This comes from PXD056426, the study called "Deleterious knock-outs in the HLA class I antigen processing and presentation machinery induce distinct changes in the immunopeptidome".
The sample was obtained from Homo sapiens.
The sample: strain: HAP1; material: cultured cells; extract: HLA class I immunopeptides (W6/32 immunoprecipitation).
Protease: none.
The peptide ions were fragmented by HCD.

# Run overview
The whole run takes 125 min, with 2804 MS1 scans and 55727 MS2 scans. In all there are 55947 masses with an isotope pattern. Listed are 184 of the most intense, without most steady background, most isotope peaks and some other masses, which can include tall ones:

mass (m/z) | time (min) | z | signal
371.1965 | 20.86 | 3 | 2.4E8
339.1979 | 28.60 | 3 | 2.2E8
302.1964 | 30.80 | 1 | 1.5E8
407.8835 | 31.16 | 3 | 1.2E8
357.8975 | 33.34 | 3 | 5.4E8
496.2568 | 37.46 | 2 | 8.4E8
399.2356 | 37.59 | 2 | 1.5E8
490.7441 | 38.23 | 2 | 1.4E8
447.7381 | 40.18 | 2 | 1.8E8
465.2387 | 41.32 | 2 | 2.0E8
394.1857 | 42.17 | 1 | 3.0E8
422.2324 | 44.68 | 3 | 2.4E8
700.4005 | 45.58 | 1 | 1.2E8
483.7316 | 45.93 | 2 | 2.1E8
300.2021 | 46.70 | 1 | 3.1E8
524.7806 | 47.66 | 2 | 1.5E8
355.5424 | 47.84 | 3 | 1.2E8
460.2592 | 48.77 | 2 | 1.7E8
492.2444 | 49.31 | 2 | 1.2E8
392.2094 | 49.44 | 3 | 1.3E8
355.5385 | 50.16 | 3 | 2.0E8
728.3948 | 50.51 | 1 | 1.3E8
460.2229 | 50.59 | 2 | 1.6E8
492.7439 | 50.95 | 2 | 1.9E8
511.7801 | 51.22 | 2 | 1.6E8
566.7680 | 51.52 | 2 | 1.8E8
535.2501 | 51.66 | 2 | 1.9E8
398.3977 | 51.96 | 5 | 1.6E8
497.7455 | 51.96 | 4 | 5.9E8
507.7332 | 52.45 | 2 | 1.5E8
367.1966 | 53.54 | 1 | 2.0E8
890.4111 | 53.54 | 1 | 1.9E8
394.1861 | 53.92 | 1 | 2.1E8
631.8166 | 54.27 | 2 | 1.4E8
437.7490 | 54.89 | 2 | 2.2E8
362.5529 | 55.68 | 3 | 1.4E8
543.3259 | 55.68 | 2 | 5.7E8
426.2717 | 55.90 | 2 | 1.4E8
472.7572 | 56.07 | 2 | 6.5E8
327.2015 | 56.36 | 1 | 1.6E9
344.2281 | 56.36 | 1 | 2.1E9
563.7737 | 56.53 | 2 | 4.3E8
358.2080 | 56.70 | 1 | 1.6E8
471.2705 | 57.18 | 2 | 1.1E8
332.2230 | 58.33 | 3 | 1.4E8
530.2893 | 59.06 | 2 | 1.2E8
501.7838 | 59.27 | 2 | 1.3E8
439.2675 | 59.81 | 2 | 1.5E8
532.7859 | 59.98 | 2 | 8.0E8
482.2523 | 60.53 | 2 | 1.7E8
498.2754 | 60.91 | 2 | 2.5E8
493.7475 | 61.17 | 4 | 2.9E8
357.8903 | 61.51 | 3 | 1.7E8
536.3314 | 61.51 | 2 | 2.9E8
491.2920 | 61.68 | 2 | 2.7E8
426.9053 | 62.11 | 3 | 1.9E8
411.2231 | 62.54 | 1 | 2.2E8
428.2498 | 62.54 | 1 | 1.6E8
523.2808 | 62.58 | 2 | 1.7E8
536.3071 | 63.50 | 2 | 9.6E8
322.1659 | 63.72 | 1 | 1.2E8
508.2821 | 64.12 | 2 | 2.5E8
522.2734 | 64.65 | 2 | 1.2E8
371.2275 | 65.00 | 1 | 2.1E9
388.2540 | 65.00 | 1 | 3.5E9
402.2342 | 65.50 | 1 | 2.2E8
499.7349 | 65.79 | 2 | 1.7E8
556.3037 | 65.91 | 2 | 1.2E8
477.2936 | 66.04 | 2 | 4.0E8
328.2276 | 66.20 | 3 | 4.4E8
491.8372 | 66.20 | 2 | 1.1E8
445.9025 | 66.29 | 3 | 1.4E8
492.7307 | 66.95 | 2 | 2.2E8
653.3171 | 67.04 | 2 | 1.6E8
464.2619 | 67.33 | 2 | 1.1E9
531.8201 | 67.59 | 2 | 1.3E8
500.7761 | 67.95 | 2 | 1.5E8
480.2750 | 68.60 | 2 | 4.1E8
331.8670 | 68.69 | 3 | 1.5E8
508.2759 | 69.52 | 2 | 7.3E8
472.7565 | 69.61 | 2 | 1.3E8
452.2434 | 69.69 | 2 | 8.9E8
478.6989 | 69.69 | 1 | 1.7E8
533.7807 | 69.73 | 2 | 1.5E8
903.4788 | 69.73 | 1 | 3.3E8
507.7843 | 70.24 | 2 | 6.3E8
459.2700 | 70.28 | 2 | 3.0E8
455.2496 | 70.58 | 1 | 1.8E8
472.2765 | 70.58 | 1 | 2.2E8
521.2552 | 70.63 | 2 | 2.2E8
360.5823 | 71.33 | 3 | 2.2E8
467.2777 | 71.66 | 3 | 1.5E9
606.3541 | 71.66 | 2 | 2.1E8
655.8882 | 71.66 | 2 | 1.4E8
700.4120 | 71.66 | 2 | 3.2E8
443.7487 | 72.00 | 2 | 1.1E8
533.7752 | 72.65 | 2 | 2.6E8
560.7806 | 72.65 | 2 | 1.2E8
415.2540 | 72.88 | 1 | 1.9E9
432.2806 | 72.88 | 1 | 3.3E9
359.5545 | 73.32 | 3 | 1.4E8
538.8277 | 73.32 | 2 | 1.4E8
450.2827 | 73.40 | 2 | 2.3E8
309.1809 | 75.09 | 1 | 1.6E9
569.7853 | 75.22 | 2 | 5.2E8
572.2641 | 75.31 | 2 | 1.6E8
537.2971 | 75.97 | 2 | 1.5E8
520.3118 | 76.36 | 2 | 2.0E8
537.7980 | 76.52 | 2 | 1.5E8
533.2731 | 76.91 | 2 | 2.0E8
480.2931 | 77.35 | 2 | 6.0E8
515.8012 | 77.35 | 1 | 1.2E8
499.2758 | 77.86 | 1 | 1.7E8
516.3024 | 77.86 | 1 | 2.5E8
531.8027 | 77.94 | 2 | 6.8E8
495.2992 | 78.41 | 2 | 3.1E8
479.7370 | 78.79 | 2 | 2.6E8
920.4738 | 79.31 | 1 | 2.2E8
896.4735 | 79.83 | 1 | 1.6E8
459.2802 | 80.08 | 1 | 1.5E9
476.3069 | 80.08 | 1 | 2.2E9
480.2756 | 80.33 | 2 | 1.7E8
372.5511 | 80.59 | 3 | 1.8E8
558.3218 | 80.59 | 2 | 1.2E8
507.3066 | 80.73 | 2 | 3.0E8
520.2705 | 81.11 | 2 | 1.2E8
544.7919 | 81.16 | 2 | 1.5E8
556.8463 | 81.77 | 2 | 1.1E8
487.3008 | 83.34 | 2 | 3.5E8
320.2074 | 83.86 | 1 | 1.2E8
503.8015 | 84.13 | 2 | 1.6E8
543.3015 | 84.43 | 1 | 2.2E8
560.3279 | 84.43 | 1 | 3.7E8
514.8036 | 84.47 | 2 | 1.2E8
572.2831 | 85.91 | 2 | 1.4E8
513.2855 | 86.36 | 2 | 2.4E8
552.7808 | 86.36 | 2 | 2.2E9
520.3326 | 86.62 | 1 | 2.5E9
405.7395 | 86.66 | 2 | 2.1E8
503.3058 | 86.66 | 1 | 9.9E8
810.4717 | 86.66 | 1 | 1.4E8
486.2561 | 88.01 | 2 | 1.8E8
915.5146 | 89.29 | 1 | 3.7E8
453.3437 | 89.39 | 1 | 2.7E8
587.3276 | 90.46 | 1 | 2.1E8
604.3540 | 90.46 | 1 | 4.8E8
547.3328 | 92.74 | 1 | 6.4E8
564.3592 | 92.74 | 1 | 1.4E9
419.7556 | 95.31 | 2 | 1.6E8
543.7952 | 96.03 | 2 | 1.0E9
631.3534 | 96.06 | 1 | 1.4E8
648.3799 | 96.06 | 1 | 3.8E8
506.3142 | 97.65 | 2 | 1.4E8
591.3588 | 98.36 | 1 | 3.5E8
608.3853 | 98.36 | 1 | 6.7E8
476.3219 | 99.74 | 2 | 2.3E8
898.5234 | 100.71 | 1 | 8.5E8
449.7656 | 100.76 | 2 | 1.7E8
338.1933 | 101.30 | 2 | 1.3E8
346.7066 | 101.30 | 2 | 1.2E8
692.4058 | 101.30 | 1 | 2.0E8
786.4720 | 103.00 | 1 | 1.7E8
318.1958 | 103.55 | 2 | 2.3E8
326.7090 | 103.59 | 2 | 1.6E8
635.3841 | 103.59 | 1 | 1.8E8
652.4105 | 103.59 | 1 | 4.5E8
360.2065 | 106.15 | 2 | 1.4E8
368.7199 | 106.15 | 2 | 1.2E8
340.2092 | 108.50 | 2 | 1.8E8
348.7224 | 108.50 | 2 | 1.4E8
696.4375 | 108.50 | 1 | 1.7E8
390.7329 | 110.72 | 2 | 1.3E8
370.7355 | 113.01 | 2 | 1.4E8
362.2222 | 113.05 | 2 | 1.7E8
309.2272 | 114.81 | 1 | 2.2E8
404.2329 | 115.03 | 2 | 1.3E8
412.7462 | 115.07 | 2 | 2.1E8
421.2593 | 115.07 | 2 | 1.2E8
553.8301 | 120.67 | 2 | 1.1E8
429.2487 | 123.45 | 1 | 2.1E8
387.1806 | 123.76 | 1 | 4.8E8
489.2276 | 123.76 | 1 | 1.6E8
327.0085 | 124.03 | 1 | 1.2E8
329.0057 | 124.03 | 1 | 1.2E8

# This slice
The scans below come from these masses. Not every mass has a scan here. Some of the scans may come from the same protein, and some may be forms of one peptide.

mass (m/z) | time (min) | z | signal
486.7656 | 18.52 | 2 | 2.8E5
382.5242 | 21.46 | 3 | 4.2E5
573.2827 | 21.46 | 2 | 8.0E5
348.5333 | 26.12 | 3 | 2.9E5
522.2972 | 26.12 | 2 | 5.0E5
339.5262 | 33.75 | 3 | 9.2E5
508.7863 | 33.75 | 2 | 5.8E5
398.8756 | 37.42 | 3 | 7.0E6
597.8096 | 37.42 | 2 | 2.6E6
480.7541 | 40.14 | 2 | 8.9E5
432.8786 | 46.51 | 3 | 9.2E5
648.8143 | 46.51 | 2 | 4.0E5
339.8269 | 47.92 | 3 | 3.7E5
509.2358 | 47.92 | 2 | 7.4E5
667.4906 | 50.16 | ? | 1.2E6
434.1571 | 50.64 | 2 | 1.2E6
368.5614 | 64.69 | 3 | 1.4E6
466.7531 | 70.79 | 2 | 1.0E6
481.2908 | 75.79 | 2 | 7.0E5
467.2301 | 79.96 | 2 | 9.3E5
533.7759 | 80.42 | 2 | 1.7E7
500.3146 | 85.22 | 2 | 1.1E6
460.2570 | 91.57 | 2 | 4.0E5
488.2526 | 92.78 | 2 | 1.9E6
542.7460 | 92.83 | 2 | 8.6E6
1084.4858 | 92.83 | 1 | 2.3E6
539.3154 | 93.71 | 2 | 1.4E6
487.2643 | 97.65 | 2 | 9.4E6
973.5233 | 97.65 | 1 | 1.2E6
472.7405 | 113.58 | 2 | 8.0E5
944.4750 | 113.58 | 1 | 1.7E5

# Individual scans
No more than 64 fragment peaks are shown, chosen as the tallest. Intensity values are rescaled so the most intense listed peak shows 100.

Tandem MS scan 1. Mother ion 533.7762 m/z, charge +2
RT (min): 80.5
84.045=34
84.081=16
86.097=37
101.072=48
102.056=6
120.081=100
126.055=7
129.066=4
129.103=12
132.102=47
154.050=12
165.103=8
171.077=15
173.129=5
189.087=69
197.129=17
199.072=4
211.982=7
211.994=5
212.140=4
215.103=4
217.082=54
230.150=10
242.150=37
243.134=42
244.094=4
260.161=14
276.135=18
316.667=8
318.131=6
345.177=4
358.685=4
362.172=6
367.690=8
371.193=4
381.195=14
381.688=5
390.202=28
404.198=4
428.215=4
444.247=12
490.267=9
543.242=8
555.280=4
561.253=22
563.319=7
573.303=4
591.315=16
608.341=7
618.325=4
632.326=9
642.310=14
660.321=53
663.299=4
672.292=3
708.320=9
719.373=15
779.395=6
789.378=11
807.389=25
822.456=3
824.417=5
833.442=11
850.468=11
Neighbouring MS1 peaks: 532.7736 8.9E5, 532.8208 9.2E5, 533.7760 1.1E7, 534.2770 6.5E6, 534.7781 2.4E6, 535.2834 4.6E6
Fragment ions: 132.10 y1, 260.16 y2, 850.47 y7, 217.08 b2, 318.13 b3, 561.25 b5, 660.32 b6, 807.39 b7, 404.20 b7(2+), 242.15 y2-H2O, 243.13 y2-NH3, 390.20 y3-NH3, 833.44 y7-NH3, 199.07 b2-H2O, 428.22 b4-H2O, 215.10 b4-NH3(2+), 543.24 b5-H2O, 642.31 b6-H2O, 789.38 b7-H2O, 189.09 a2, 632.33 a6, 779.40 a7, 212.14 int. TK-H2O, 230.15 int. TK, 276.14 int. FQ, 345.18 int. TKD, 362.17 int. DVF, 444.25 int. TKDV, 490.27 int. KDVF, 84.05 E-H2O immonium, 84.08 K-NH3 immonium, 86.10 L/I immonium, 101.07 Q immonium, 102.06 E immonium, 120.08 F immonium
Assignment: SETKDVFQL
How sure: very strong
Source protein: Meiotic nuclear division protein 1 homolog (MND1, Q9BWT6)

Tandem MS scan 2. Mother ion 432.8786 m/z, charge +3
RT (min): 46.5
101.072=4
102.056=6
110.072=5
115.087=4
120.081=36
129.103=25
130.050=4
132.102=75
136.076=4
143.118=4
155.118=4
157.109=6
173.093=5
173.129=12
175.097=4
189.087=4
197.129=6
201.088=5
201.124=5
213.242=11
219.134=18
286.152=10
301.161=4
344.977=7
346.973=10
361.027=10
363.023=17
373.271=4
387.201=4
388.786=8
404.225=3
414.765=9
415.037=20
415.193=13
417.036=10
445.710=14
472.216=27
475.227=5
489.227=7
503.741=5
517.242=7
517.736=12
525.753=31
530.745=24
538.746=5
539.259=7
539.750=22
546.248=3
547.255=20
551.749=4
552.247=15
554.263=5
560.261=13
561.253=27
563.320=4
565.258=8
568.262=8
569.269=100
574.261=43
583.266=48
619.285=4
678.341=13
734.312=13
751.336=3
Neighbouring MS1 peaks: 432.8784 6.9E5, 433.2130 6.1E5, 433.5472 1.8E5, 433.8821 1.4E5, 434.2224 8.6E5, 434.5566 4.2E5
Fragment ions: 132.10 y1, 219.13 y2, 563.32 y5, 678.34 y6, 286.15 b2, 415.19 b3, 472.22 b4, 619.29 b5, 734.31 b6, 445.71 b7(2+), 489.23 b8(2+), 539.75 b9(2+), 583.27 b10(2+), 201.12 y2-H2O, 530.75 b9-H2O(2+), 574.26 b10-H2O(2+), 387.20 a3, 189.09 int. ST, 102.06 E immonium, 120.08 F immonium
Assignment: REEGFDRSTSL
How sure: very strong
Source protein: DNA damage-inducible transcript 4 protein (DDIT4, Q9NX09)

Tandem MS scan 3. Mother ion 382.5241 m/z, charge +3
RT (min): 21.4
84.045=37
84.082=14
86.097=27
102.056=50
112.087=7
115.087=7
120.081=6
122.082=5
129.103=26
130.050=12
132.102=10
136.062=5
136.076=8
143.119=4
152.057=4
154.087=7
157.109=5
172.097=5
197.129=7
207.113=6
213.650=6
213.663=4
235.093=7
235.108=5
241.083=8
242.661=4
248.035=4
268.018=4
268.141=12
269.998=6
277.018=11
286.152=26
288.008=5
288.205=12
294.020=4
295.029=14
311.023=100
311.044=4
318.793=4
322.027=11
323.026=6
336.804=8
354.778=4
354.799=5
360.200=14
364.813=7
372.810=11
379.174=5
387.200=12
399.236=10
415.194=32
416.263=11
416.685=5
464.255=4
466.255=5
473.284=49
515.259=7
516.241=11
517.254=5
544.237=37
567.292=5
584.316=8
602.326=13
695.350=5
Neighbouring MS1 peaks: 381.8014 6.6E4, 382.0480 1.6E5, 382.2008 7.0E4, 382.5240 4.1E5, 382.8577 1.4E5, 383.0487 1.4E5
Fragment ions: 132.10 y1, 288.21 y2, 416.26 y3, 473.28 y4, 602.33 y5, 286.15 b2, 415.19 b3, 544.24 b4, 399.24 y3-NH3, 584.32 y5-H2O, 268.14 b2-H2O, 387.20 a3, 516.24 a4, 84.05 E-H2O immonium, 86.10 L/I immonium, 102.06 E immonium, 112.09 R-NH3 immonium
Assignment: REEEEGQRL
How sure: very strong
Source protein: TATA box-binding protein-associated factor RNA polymerase I subunit C (TAF1C, Q15572)

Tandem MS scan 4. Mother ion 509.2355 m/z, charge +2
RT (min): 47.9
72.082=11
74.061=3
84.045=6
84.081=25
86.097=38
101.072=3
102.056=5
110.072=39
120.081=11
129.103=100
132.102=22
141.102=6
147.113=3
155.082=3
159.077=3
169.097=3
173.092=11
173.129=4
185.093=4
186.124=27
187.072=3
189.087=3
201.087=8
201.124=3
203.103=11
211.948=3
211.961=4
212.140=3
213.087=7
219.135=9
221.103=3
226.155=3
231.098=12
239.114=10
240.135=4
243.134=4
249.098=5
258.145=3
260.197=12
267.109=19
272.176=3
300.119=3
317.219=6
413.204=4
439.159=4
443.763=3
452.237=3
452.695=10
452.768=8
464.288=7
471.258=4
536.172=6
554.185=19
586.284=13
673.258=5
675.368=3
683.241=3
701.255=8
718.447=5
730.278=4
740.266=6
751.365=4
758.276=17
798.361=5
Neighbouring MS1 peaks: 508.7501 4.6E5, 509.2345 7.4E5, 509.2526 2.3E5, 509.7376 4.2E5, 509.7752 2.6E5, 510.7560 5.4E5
Fragment ions: 132.10 y1, 260.20 y2, 317.22 y3, 464.29 y4, 751.37 y7, 267.11 b2, 439.16 b4, 554.19 b5, 701.26 b6, 758.28 b7, 249.10 b2-H2O, 536.17 b5-H2O, 683.24 b6-H2O, 740.27 b7-H2O, 239.11 a2, 673.26 a6, 730.28 a7, 84.05 E-H2O immonium, 84.08 K-NH3 immonium, 86.10 L/I immonium, 102.06 E immonium, 110.07 H immonium, 120.08 F immonium
Assignment: HEGDDFGKL
How sure: very strong
Source protein: Rap guanine nucleotide exchange factor 4 (RAPGEF4, Q8WZA2)

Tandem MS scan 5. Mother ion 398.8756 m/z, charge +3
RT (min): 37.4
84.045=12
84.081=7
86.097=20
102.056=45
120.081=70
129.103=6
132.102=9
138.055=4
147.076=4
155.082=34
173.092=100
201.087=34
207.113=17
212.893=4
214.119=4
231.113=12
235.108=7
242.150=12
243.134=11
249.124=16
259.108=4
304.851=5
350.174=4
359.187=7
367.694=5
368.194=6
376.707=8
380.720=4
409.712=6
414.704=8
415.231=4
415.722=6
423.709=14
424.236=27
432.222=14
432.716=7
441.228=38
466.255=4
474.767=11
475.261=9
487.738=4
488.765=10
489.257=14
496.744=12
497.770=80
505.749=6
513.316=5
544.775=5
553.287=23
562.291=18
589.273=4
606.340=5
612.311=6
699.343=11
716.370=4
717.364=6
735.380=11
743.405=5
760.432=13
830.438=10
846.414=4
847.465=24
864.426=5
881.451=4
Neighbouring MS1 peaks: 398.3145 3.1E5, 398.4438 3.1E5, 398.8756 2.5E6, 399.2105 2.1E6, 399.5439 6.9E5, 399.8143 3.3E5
Fragment ions: 132.10 y1, 760.43 y6, 380.72 y6(2+), 847.47 y7, 424.24 y7(2+), 497.77 y8(2+), 562.29 y9(2+), 201.09 b2, 242.15 y2-H2O, 243.13 y2-NH3, 743.41 y6-NH3, 830.44 y7-NH3, 415.23 y7-H2O(2+), 415.72 y7-NH3(2+), 488.77 y8-H2O(2+), 489.26 y8-NH3(2+), 553.29 y9-H2O(2+), 173.09 a2, 207.11 int. FS-CO, 235.11 int. FS, 84.05 E-H2O immonium, 84.08 K-NH3 immonium, 86.10 L/I immonium, 102.06 E immonium, 120.08 F immonium
Assignment: AEFSSRKEQL
How sure: very strong
Source protein: Vacuolar protein sorting-associated protein 52 homolog (VPS52, Q8N1B4)

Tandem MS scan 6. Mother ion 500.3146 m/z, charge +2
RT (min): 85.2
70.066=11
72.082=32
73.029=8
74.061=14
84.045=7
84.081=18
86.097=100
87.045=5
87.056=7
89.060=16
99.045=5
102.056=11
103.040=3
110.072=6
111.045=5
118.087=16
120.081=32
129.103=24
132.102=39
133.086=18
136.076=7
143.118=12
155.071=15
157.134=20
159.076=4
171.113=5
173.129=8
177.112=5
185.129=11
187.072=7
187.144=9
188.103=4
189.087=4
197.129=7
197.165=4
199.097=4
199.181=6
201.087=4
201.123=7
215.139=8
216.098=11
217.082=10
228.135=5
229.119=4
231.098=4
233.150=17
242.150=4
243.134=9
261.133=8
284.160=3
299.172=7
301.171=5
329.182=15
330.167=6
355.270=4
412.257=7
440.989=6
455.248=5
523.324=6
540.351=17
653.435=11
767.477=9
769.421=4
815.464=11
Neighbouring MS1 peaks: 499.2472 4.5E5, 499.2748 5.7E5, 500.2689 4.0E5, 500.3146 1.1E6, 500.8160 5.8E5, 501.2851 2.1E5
Fragment ions: 132.10 y1, 233.15 y2, 355.27 b3, 540.35 b5, 653.44 b6, 767.48 b7, 215.14 y2-H2O, 329.18 y3-H2O, 330.17 y3-NH3, 523.32 b5-NH3, 299.17 int. LNA, 412.26 int. LLNA, 74.06 T immonium, 84.08 K-NH3 immonium, 86.10 L/I immonium, 87.06 N immonium
Assignment: KLLNAINTL
How sure: strong
Source protein: E3 ubiquitin-protein ligase DZIP3 (DZIP3, Q86Y13)

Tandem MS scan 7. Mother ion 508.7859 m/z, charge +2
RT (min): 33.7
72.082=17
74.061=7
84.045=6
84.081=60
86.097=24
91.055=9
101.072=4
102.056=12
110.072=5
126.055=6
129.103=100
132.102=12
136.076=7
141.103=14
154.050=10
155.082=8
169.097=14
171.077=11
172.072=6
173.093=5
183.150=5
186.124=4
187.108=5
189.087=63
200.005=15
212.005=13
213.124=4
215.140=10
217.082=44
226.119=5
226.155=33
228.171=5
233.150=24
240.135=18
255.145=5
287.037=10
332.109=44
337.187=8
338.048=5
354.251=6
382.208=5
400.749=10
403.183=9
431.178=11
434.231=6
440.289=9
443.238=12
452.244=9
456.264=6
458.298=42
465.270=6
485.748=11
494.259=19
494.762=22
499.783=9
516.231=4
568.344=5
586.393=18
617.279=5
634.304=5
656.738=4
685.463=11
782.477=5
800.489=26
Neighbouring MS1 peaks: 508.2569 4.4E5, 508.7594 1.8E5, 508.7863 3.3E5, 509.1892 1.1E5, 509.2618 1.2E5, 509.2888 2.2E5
Fragment ions: 132.10 y1, 233.15 y2, 458.30 y4, 586.39 y5, 685.46 y6, 800.49 y7, 400.75 y7(2+), 465.27 y8(2+), 217.08 b2, 332.11 b3, 431.18 b4, 443.24 b8(2+), 215.14 y2-H2O, 440.29 y4-H2O, 782.48 y7-H2O, 456.26 y8-H2O(2+), 434.23 b8-H2O(2+), 189.09 a2, 403.18 a4, 499.78 prec-H2O(2+), 226.16 int. KP, 228.17 int. VK, 354.25 int. KPK, 72.08 V immonium, 74.06 T immonium, 84.05 E-H2O immonium, 84.08 K-NH3 immonium, 86.10 L/I immonium, 102.06 E immonium
Assignment: SEDVKPKTL
How sure: very strong
Source protein: LIM and calponin homology domains-containing protein 1 (LIMCH1, Q9UPQ0)

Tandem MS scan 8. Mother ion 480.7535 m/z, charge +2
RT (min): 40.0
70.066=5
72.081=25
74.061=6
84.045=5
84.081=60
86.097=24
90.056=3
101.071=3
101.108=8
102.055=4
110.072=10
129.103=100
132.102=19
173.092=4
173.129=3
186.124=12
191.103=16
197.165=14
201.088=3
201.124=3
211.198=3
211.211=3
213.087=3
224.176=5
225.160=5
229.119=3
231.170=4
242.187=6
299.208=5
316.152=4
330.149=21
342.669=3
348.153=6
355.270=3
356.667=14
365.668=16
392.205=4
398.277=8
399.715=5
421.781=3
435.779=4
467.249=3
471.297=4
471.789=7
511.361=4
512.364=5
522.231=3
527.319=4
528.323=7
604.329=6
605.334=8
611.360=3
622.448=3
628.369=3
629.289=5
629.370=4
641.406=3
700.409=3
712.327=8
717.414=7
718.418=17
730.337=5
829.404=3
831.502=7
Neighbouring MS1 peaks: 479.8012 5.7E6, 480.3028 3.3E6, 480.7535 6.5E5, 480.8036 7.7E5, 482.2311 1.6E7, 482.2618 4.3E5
Fragment ions: 132.10 y1, 231.17 y2, 629.29 b5, 730.34 b6, 365.67 b6(2+), 829.40 b7, 712.33 b6-H2O, 356.67 b6-H2O(2+), 101.11 a1, 72.08 V immonium, 74.06 T immonium, 84.05 E-H2O immonium, 84.08 K-NH3 immonium, 86.10 L/I immonium, 101.07 Q immonium, 102.06 E immonium
Assignment: KEDQQTVL
How sure: strong
Source protein: Nucleolar protein 10 (NOL10, Q9BSC4)

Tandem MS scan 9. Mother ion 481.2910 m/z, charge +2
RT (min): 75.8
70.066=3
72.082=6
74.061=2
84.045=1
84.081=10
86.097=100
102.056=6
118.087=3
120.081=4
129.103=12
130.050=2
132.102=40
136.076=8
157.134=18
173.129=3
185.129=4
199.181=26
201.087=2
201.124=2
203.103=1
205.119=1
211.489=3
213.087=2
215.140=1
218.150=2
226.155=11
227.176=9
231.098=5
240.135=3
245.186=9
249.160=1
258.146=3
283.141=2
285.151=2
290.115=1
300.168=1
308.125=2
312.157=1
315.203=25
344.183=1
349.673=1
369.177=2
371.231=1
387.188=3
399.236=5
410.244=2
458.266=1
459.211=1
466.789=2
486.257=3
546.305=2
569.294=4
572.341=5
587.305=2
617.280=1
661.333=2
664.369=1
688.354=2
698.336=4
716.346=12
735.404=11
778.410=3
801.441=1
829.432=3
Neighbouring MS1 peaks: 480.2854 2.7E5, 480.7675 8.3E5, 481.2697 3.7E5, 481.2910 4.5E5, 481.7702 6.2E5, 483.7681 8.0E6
Fragment ions: 218.15 y2, 315.20 y3, 572.34 y6, 735.40 y7, 227.18 b2, 201.12 y2-NH3, 249.16 y5-H2O(2+), 199.18 a2, 226.16 int. PK, 240.14 int. GSI-H2O, 258.15 int. GSI, 290.12 int. YGS-H2O, 308.13 int. YGS, 70.07 P immonium, 84.08 K-NH3 immonium, 86.10 L/I immonium, 136.08 Y immonium
Assignment: LLYGSIPKA
How sure: strong
Source protein: Tricarboxylate transport protein, mitochondrial (SLC25A1, P53007)

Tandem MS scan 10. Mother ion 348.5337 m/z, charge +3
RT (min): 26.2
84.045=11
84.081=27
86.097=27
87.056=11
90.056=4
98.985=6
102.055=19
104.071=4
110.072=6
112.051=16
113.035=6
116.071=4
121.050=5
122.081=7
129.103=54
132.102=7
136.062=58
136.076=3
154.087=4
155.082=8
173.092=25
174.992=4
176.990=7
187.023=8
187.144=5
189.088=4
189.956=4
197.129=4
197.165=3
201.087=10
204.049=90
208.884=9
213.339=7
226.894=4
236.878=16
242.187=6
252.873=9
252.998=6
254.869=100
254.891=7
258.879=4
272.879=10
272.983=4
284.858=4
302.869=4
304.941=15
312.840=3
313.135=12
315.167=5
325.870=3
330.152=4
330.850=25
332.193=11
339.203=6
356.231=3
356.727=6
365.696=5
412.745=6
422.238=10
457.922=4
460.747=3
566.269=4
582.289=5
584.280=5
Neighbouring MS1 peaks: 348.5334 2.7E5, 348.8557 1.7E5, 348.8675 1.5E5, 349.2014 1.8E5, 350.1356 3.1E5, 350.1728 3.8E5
Fragment ions: 90.06 y1, 332.19 y3, 242.19 b2, 356.23 b3, 315.17 y3-NH3, 339.20 b3-NH3, 582.29 b5-NH3, 84.05 E-H2O immonium, 84.08 K-NH3 immonium, 86.10 L/I immonium, 87.06 N immonium, 102.06 E immonium
Assignment: KLNENIKNA
How sure: strong
Source protein: Ribosome production factor 2 homolog (RPF2, Q9H7B2)

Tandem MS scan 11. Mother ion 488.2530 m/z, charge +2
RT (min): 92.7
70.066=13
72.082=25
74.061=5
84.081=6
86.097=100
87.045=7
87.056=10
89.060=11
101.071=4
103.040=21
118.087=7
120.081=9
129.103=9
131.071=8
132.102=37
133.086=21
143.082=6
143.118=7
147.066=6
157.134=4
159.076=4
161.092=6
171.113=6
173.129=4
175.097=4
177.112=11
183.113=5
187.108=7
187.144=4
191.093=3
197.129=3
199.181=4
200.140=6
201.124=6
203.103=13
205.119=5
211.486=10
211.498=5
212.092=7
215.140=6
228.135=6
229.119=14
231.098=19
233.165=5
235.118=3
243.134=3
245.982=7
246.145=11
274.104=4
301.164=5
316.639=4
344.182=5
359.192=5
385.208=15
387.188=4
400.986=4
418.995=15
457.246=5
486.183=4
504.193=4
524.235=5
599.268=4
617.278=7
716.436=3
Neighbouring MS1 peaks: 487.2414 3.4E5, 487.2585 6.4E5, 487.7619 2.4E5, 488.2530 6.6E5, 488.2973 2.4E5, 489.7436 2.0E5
Fragment ions: none
Assignment: not identified

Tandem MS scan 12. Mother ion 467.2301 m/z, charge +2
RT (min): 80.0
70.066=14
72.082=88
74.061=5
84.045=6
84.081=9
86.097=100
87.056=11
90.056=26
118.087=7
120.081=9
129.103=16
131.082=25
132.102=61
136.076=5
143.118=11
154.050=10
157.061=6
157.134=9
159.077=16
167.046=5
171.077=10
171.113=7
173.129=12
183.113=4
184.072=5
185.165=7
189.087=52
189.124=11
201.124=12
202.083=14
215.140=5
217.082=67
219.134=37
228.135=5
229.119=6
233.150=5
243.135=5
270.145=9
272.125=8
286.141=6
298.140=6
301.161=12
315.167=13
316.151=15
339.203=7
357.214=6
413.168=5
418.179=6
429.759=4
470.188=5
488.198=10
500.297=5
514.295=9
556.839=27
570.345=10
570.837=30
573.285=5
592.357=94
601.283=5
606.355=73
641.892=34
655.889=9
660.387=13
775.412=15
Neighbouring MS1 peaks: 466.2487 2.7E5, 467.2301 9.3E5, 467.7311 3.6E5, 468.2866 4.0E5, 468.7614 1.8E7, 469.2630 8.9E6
Fragment ions: 132.10 y1, 219.13 y2, 217.08 b2, 316.15 b3, 488.20 b5, 601.28 b6, 201.12 y2-H2O, 315.17 y3-H2O, 298.14 b3-H2O, 413.17 b4-H2O, 470.19 b5-H2O, 189.09 a2, 573.29 a6, 143.12 int. GL-CO, 171.11 int. GL, 184.07 int. NS-H2O, 202.08 int. NS, 228.14 int. LN, 229.12 int. EV, 272.13 int. VDG, 286.14 int. DGL, 72.08 V immonium, 84.05 E-H2O immonium, 86.10 L/I immonium, 87.06 N immonium
Assignment: SEVDGLNSL
How sure: very strong
Source protein: E3 ubiquitin-protein ligase MYCBP2 (MYCBP2, O75592)

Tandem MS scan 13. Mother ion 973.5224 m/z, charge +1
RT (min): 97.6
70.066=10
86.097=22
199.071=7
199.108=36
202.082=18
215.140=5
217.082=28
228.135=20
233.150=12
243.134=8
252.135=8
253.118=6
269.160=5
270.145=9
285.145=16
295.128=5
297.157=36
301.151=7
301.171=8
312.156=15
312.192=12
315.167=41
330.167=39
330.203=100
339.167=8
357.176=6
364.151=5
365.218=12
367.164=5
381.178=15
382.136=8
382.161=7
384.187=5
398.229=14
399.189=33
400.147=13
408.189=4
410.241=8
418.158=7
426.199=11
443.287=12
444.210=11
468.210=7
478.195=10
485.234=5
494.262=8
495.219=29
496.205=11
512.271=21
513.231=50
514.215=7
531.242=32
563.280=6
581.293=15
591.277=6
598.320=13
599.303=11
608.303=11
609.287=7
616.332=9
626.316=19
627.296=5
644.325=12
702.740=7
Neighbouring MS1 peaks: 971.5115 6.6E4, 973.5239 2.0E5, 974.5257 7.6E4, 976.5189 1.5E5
Fragment ions: 233.15 y2, 330.20 y3, 443.29 y4, 217.08 b2, 330.17 b3, 444.21 b4, 531.24 b5, 644.33 b6, 215.14 y2-H2O, 312.19 y3-H2O, 426.20 b4-H2O, 513.23 b5-H2O, 514.22 b5-NH3, 626.32 b6-H2O, 627.30 b6-NH3, 616.33 a6, 297.16 int. INS-H2O, 315.17 int. INS, 339.17 int. EIN-H2O, 357.18 int. EIN, 70.07 P immonium, 86.10 L/I immonium
Assignment: SEINSLPTI
How sure: very strong
Source protein: Nucleolar protein 10 (NOL10, Q9BSC4)

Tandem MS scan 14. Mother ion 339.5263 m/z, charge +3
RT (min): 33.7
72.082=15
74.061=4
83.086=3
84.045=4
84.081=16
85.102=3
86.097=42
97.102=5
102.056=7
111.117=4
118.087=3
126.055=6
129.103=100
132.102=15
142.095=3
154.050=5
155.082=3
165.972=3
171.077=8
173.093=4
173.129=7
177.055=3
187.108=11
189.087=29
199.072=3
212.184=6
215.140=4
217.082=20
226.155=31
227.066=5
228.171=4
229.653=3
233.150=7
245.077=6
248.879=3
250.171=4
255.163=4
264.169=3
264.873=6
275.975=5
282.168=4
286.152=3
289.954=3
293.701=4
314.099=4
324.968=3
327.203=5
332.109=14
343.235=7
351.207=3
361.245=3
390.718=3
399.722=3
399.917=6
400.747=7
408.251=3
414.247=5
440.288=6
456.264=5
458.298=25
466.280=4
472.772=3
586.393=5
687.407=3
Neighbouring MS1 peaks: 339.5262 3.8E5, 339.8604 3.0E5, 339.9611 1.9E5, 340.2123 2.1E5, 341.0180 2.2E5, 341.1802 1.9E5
The same neutral mass as scan 7, in a different charge state and at about the same time. Shared peaks include that scan's b2, b3, y1, y2, y4, y5 and y7(2+).
Fragment ions: 132.10 y1, 233.15 y2, 361.25 y3, 458.30 y4, 229.65 y4(2+), 586.39 y5, 293.70 y5(2+), 343.24 y6(2+), 400.75 y7(2+), 217.08 b2, 332.11 b3, 215.14 y2-H2O, 440.29 y4-H2O, 456.26 y8-H2O(2+), 199.07 b2-H2O, 314.10 b3-H2O, 189.09 a2, 226.16 int. KP, 227.07 int. ED-H2O, 228.17 int. VK, 245.08 int. ED, 327.20 int. PKT, 72.08 V immonium, 74.06 T immonium, 84.05 E-H2O immonium, 84.08 K-NH3 immonium, 86.10 L/I immonium, 102.06 E immonium
Assignment: SEDVKPKTL
How sure: very strong
Source protein: LIM and calponin homology domains-containing protein 1 (LIMCH1, Q9UPQ0)

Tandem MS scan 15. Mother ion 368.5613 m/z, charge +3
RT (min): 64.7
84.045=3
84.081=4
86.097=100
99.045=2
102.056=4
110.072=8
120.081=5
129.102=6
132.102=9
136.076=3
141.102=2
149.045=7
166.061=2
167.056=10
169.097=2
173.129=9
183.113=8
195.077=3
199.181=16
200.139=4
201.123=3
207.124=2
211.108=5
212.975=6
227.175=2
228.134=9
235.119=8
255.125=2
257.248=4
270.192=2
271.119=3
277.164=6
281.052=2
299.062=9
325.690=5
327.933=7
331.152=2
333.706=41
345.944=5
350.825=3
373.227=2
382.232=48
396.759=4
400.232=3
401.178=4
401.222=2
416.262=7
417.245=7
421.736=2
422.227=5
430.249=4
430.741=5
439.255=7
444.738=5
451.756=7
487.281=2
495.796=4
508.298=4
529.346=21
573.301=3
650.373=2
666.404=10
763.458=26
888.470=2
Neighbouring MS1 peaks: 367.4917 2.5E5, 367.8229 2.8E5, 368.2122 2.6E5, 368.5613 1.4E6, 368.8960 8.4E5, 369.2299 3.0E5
Fragment ions: 132.10 y1, 416.26 y3, 529.35 y4, 666.40 y5, 333.71 y5(2+), 763.46 y6, 382.23 y6(2+), 439.26 y7(2+), 495.80 y8(2+), 227.18 b2, 430.74 y7-NH3(2+), 487.28 y8-NH3(2+), 199.18 a2, 200.14 int. LN-CO, 207.12 int. PH-CO, 228.13 int. LN, 235.12 int. PH, 270.19 int. LR, 84.05 Q-NH3 immonium, 86.10 L/I immonium, 110.07 H immonium
Assignment: LLNPHLRQL
How sure: very strong
Source protein: Zinc finger HIT domain-containing protein 3 (ZNHIT3, Q15649)

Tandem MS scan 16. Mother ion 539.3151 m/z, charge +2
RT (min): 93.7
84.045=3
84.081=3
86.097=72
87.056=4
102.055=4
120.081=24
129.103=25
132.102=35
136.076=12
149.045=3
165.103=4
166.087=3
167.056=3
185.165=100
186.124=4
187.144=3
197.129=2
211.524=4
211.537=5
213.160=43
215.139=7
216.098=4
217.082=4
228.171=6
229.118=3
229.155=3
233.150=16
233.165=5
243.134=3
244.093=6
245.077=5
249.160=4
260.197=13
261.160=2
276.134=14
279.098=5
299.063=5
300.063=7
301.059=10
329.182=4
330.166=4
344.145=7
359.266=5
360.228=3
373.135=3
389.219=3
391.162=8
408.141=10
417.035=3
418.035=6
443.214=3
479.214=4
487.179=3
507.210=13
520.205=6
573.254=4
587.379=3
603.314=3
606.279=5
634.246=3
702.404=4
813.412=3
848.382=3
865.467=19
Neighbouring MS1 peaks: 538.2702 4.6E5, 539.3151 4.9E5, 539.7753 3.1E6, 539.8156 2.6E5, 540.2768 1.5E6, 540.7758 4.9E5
Fragment ions: 132.10 y1, 260.20 y2, 359.27 y3, 587.38 y5, 702.40 y6, 865.47 y7, 213.16 b2, 185.17 a2, 217.08 int. DE-CO, 228.17 int. VK, 229.12 int. EV, 245.08 int. DE, 279.10 int. YD, 344.15 int. DEV, 408.14 int. YDE, 443.21 int. DEVV, 507.21 int. YDEV, 84.05 E-H2O immonium, 84.08 K-NH3 immonium, 86.10 L/I immonium, 102.06 E immonium, 136.08 Y immonium
Assignment: VIYDEVVKL
How sure: very strong
Source protein: Tricarboxylate transport protein, mitochondrial (SLC25A1, P53007)

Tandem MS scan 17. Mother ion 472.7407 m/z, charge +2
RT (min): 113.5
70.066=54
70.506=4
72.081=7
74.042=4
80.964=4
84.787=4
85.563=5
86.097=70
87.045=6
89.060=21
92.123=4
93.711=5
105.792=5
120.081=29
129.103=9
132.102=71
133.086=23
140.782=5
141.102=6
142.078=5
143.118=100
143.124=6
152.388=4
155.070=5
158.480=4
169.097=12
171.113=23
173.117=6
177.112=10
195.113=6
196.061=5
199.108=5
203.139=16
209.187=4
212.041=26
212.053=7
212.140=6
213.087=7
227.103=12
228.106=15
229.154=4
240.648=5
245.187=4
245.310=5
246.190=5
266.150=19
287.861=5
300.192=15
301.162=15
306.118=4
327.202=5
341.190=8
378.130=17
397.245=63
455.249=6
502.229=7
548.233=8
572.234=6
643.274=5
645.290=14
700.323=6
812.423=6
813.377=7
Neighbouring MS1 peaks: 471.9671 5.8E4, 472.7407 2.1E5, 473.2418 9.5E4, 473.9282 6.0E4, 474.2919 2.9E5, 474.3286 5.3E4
Fragment ions: 132.10 y1, 203.14 y2, 300.19 y3, 397.25 y4, 171.11 b2, 548.23 b5, 645.29 b6, 813.38 b8, 143.12 a2, 141.10 int. PA-CO, 169.10 int. PA, 195.11 int. PP, 213.09 int. DP, 266.15 int. PPA, 378.13 int. FDD, 70.07 P immonium, 86.10 L/I immonium, 120.08 F immonium
Assignment: GIFDDPPAL
How sure: very strong
Source protein: Double-strand-break repair protein rad21 homolog (RAD21, O60216)

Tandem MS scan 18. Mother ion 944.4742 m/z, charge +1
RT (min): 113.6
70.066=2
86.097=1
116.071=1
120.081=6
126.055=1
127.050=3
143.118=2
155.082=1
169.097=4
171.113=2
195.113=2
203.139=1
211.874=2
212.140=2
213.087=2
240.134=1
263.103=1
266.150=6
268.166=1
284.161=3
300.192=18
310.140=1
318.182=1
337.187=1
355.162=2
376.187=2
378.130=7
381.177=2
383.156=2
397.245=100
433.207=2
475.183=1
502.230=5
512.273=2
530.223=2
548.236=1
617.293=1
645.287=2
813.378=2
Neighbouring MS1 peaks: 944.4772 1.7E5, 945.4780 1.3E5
The same neutral mass as scan 17, at another charge and at about the same time. Shared peaks include that scan's b2, b5, b6, b8, y2, y3 and y4.
Fragment ions: 203.14 y2, 300.19 y3, 397.25 y4, 512.27 y5, 171.11 b2, 318.18 b3, 433.21 b4, 548.24 b5, 645.29 b6, 813.38 b8, 530.22 b5-H2O, 143.12 a2, 617.29 a6, 169.10 int. PA, 195.11 int. PP, 213.09 int. DP, 263.10 int. FD, 266.15 int. PPA, 310.14 int. DPP, 376.19 int. IFD, 378.13 int. FDD, 381.18 int. DPPA, 475.18 int. FDDP, 70.07 P immonium, 86.10 L/I immonium, 120.08 F immonium
Assignment: GIFDDPPAL
How sure: very strong
Source protein: Double-strand-break repair protein rad21 homolog (RAD21, O60216)

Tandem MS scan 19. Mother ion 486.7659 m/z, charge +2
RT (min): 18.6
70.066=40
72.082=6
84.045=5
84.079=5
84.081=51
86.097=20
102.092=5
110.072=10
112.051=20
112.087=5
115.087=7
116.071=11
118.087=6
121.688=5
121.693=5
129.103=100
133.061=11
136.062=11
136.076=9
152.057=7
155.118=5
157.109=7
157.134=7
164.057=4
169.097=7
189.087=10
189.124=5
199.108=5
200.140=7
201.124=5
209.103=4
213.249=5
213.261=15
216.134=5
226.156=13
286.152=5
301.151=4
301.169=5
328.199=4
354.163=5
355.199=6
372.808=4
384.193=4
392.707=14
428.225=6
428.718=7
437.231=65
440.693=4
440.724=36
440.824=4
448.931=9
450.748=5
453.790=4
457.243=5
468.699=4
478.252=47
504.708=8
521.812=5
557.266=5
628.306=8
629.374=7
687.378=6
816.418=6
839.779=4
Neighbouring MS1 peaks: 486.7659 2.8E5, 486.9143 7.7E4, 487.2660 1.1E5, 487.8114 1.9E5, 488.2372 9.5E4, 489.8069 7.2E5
Fragment ions: 118.09 y1, 189.12 y2, 687.38 y7, 816.42 y8, 286.15 b2, 557.27 b5, 628.31 b6, 392.71 b7(2+), 428.23 b8(2+), 328.20 y3-NH3, 384.19 b7-NH3(2+), 478.25 prec-NH3(2+), 72.08 V immonium, 84.05 E-H2O immonium, 112.09 R-NH3 immonium
Assignment: REAEAARAV
How sure: very strong
Source protein: Programmed cell death protein 7 (PDCD7, Q8N8D1)

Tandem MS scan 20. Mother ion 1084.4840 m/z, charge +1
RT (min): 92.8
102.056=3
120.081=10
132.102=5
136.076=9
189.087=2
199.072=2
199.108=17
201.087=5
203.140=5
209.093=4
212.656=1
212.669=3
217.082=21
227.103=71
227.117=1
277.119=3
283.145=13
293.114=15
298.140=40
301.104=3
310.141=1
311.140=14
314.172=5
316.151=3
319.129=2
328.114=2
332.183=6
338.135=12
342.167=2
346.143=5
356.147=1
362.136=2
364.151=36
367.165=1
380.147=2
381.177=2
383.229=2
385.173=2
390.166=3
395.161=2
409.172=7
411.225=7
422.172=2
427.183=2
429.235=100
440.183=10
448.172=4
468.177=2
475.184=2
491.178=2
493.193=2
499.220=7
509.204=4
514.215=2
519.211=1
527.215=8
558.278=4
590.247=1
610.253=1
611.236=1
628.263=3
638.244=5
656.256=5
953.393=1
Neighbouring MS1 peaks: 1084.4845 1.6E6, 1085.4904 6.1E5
Fragment ions: 132.10 y1, 203.14 y2, 332.18 y3, 429.24 y4, 558.28 y5, 217.08 b2, 364.15 b3, 527.22 b4, 656.26 b5, 953.39 b8, 314.17 y3-H2O, 411.23 y4-H2O, 509.20 b4-H2O, 638.24 b5-H2O, 189.09 a2, 499.22 a4, 628.26 a5, 199.11 int. EP-CO, 201.09 int. EA, 209.09 int. EP-H2O, 227.10 int. EP, 277.12 int. EF, 283.15 int. FY-CO, 293.11 int. YE, 298.14 int. PEA, 311.14 int. FY, 338.14 int. EPE-H2O, 356.15 int. EPE, 390.17 int. YEP, 422.17 int. EFY-H2O, 427.18 int. EPEA, 440.18 int. EFY, 519.21 int. YEPE, 102.06 E immonium, 120.08 F immonium, 136.08 Y immonium
Assignment: SEFYEPEAL
How sure: very strong
Source protein: RUN and FYVE domain-containing protein 1 (RUFY1, Q96T51)

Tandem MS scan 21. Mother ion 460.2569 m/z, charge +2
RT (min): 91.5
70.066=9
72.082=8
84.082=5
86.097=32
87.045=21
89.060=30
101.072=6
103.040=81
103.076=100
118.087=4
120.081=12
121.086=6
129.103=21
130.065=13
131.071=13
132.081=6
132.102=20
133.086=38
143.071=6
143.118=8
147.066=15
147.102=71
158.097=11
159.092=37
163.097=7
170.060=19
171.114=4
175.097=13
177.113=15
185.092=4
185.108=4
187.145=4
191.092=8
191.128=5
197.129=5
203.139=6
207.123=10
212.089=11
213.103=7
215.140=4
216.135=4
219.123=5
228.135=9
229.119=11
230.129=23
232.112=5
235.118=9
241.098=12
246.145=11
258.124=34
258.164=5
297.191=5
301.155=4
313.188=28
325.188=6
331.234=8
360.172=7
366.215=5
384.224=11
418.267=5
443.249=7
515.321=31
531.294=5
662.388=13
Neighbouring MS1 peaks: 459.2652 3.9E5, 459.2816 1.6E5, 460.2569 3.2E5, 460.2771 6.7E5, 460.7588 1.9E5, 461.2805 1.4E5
Fragment ions: 132.10 y1, 203.14 y2, 331.23 y3, 418.27 y4, 515.32 y5, 258.16 y5(2+), 662.39 y6, 258.12 b2, 230.13 a2, 313.19 int. PSK, 384.22 int. PSKA, 70.07 P immonium, 84.08 K-NH3 immonium, 86.10 L/I immonium, 120.08 F immonium, 159.09 W immonium
Assignment: WAFPSKAL
How sure: very strong
Source protein: Meiotic nuclear division protein 1 homolog (MND1, Q9BWT6)

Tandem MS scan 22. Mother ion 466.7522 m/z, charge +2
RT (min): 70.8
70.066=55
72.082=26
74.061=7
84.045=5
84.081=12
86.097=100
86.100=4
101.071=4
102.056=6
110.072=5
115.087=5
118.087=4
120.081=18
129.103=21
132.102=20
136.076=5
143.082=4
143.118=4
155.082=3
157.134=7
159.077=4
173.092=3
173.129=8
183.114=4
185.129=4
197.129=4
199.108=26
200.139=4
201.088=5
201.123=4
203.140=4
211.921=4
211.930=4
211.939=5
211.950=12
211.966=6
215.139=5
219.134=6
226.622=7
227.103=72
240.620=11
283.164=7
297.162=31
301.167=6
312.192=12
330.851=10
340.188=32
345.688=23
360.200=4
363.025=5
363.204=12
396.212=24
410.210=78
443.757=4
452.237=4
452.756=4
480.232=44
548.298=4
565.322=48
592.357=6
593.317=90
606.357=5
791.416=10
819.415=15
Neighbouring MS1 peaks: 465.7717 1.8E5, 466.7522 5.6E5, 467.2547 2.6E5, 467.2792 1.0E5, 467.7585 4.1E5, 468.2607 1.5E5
Fragment ions: 132.10 y1, 219.13 y2, 480.23 y5, 593.32 y6, 227.10 b2, 340.19 b3, 201.12 y2-H2O, 199.11 a2, 312.19 a3, 70.07 P immonium, 84.05 E-H2O immonium, 86.10 L/I immonium, 102.06 E immonium
Assignment: PELLSSSSL
How sure: strong
Source protein: E3 ubiquitin-protein ligase MYCBP2 (MYCBP2, O75592)

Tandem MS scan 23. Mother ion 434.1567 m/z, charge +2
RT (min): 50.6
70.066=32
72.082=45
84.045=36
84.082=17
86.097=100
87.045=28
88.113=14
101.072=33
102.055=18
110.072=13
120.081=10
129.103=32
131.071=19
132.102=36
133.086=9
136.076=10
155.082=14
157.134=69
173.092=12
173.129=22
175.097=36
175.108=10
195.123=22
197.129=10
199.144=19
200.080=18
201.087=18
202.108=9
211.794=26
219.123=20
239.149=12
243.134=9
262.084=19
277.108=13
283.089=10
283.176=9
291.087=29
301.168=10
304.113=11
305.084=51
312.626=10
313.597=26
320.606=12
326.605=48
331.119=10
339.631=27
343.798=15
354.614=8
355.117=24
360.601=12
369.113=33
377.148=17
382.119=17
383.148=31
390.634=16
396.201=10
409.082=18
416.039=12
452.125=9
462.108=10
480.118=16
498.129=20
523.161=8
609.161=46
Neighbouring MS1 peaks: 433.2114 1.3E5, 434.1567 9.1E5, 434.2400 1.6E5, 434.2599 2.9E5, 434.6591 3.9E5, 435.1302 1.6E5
Fragment ions: none
Assignment: no peptide assigned

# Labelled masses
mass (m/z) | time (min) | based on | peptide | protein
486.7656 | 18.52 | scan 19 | REAEAARAV | PDCD7
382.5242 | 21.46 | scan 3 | REEEEGQRL | TAF1C
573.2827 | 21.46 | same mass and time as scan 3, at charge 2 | REEEEGQRL | TAF1C
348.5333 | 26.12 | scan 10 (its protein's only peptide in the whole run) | KLNENIKNA | RPF2 (rests on one peptide)
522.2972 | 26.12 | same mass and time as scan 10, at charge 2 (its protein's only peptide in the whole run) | KLNENIKNA | RPF2 (rests on one peptide)
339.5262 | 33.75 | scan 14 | SEDVKPKTL | LIMCH1
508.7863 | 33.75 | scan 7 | SEDVKPKTL | LIMCH1
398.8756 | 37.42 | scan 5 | AEFSSRKEQL | VPS52
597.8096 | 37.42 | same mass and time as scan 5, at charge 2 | AEFSSRKEQL | VPS52
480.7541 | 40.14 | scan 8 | KEDQQTVL | NOL10
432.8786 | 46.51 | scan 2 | REEGFDRSTSL | DDIT4
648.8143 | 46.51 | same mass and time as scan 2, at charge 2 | REEGFDRSTSL | DDIT4
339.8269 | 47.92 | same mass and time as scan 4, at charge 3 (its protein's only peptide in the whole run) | HEGDDFGKL | RAPGEF4 (rests on one peptide)
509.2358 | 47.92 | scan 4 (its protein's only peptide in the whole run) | HEGDDFGKL | RAPGEF4 (rests on one peptide)
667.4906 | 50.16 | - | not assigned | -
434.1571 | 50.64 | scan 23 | not assigned | -
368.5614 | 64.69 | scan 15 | LLNPHLRQL | ZNHIT3
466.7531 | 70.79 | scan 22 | PELLSSSSL | MYCBP2
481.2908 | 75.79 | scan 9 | LLYGSIPKA | SLC25A1
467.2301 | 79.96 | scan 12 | SEVDGLNSL | MYCBP2
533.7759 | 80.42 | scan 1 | SETKDVFQL | MND1
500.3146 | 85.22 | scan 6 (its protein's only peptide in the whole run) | KLLNAINTL | DZIP3 (rests on one peptide)
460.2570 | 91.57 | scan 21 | WAFPSKAL | MND1
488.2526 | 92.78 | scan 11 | not assigned | -
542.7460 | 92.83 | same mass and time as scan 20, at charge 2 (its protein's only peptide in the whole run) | SEFYEPEAL | RUFY1 (rests on one peptide)
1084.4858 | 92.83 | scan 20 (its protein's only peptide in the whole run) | SEFYEPEAL | RUFY1 (rests on one peptide)
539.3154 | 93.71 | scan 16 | VIYDEVVKL | SLC25A1
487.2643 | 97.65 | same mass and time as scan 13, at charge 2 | SEINSLPTI | NOL10
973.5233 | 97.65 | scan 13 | SEINSLPTI | NOL10
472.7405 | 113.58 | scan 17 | GIFDDPPAL | RAD21
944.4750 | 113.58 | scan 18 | GIFDDPPAL | RAD21

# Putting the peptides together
- Scans 1 and 21: 2 peptides of Meiotic nuclear division protein 1 homolog (MND1, Q9BWT6). These scans cover residues 21-29 and 72-79 of its 205 residues.
- Scans 8 and 13: 2 peptides of Nucleolar protein 10 (NOL10, Q9BSC4). These scans cover residues 225-233 and 581-588 of its 688 residues.
- Scans 9 and 16: 2 peptides of Tricarboxylate transport protein, mitochondrial (SLC25A1, P53007). These scans cover residues 90-98 and 295-303 of its 311 residues.
- Scans 12 and 22: 2 peptides of E3 ubiquitin-protein ligase MYCBP2 (MYCBP2, O75592). These scans cover residues 1710-1718 and 1936-1944 of its 4678 residues.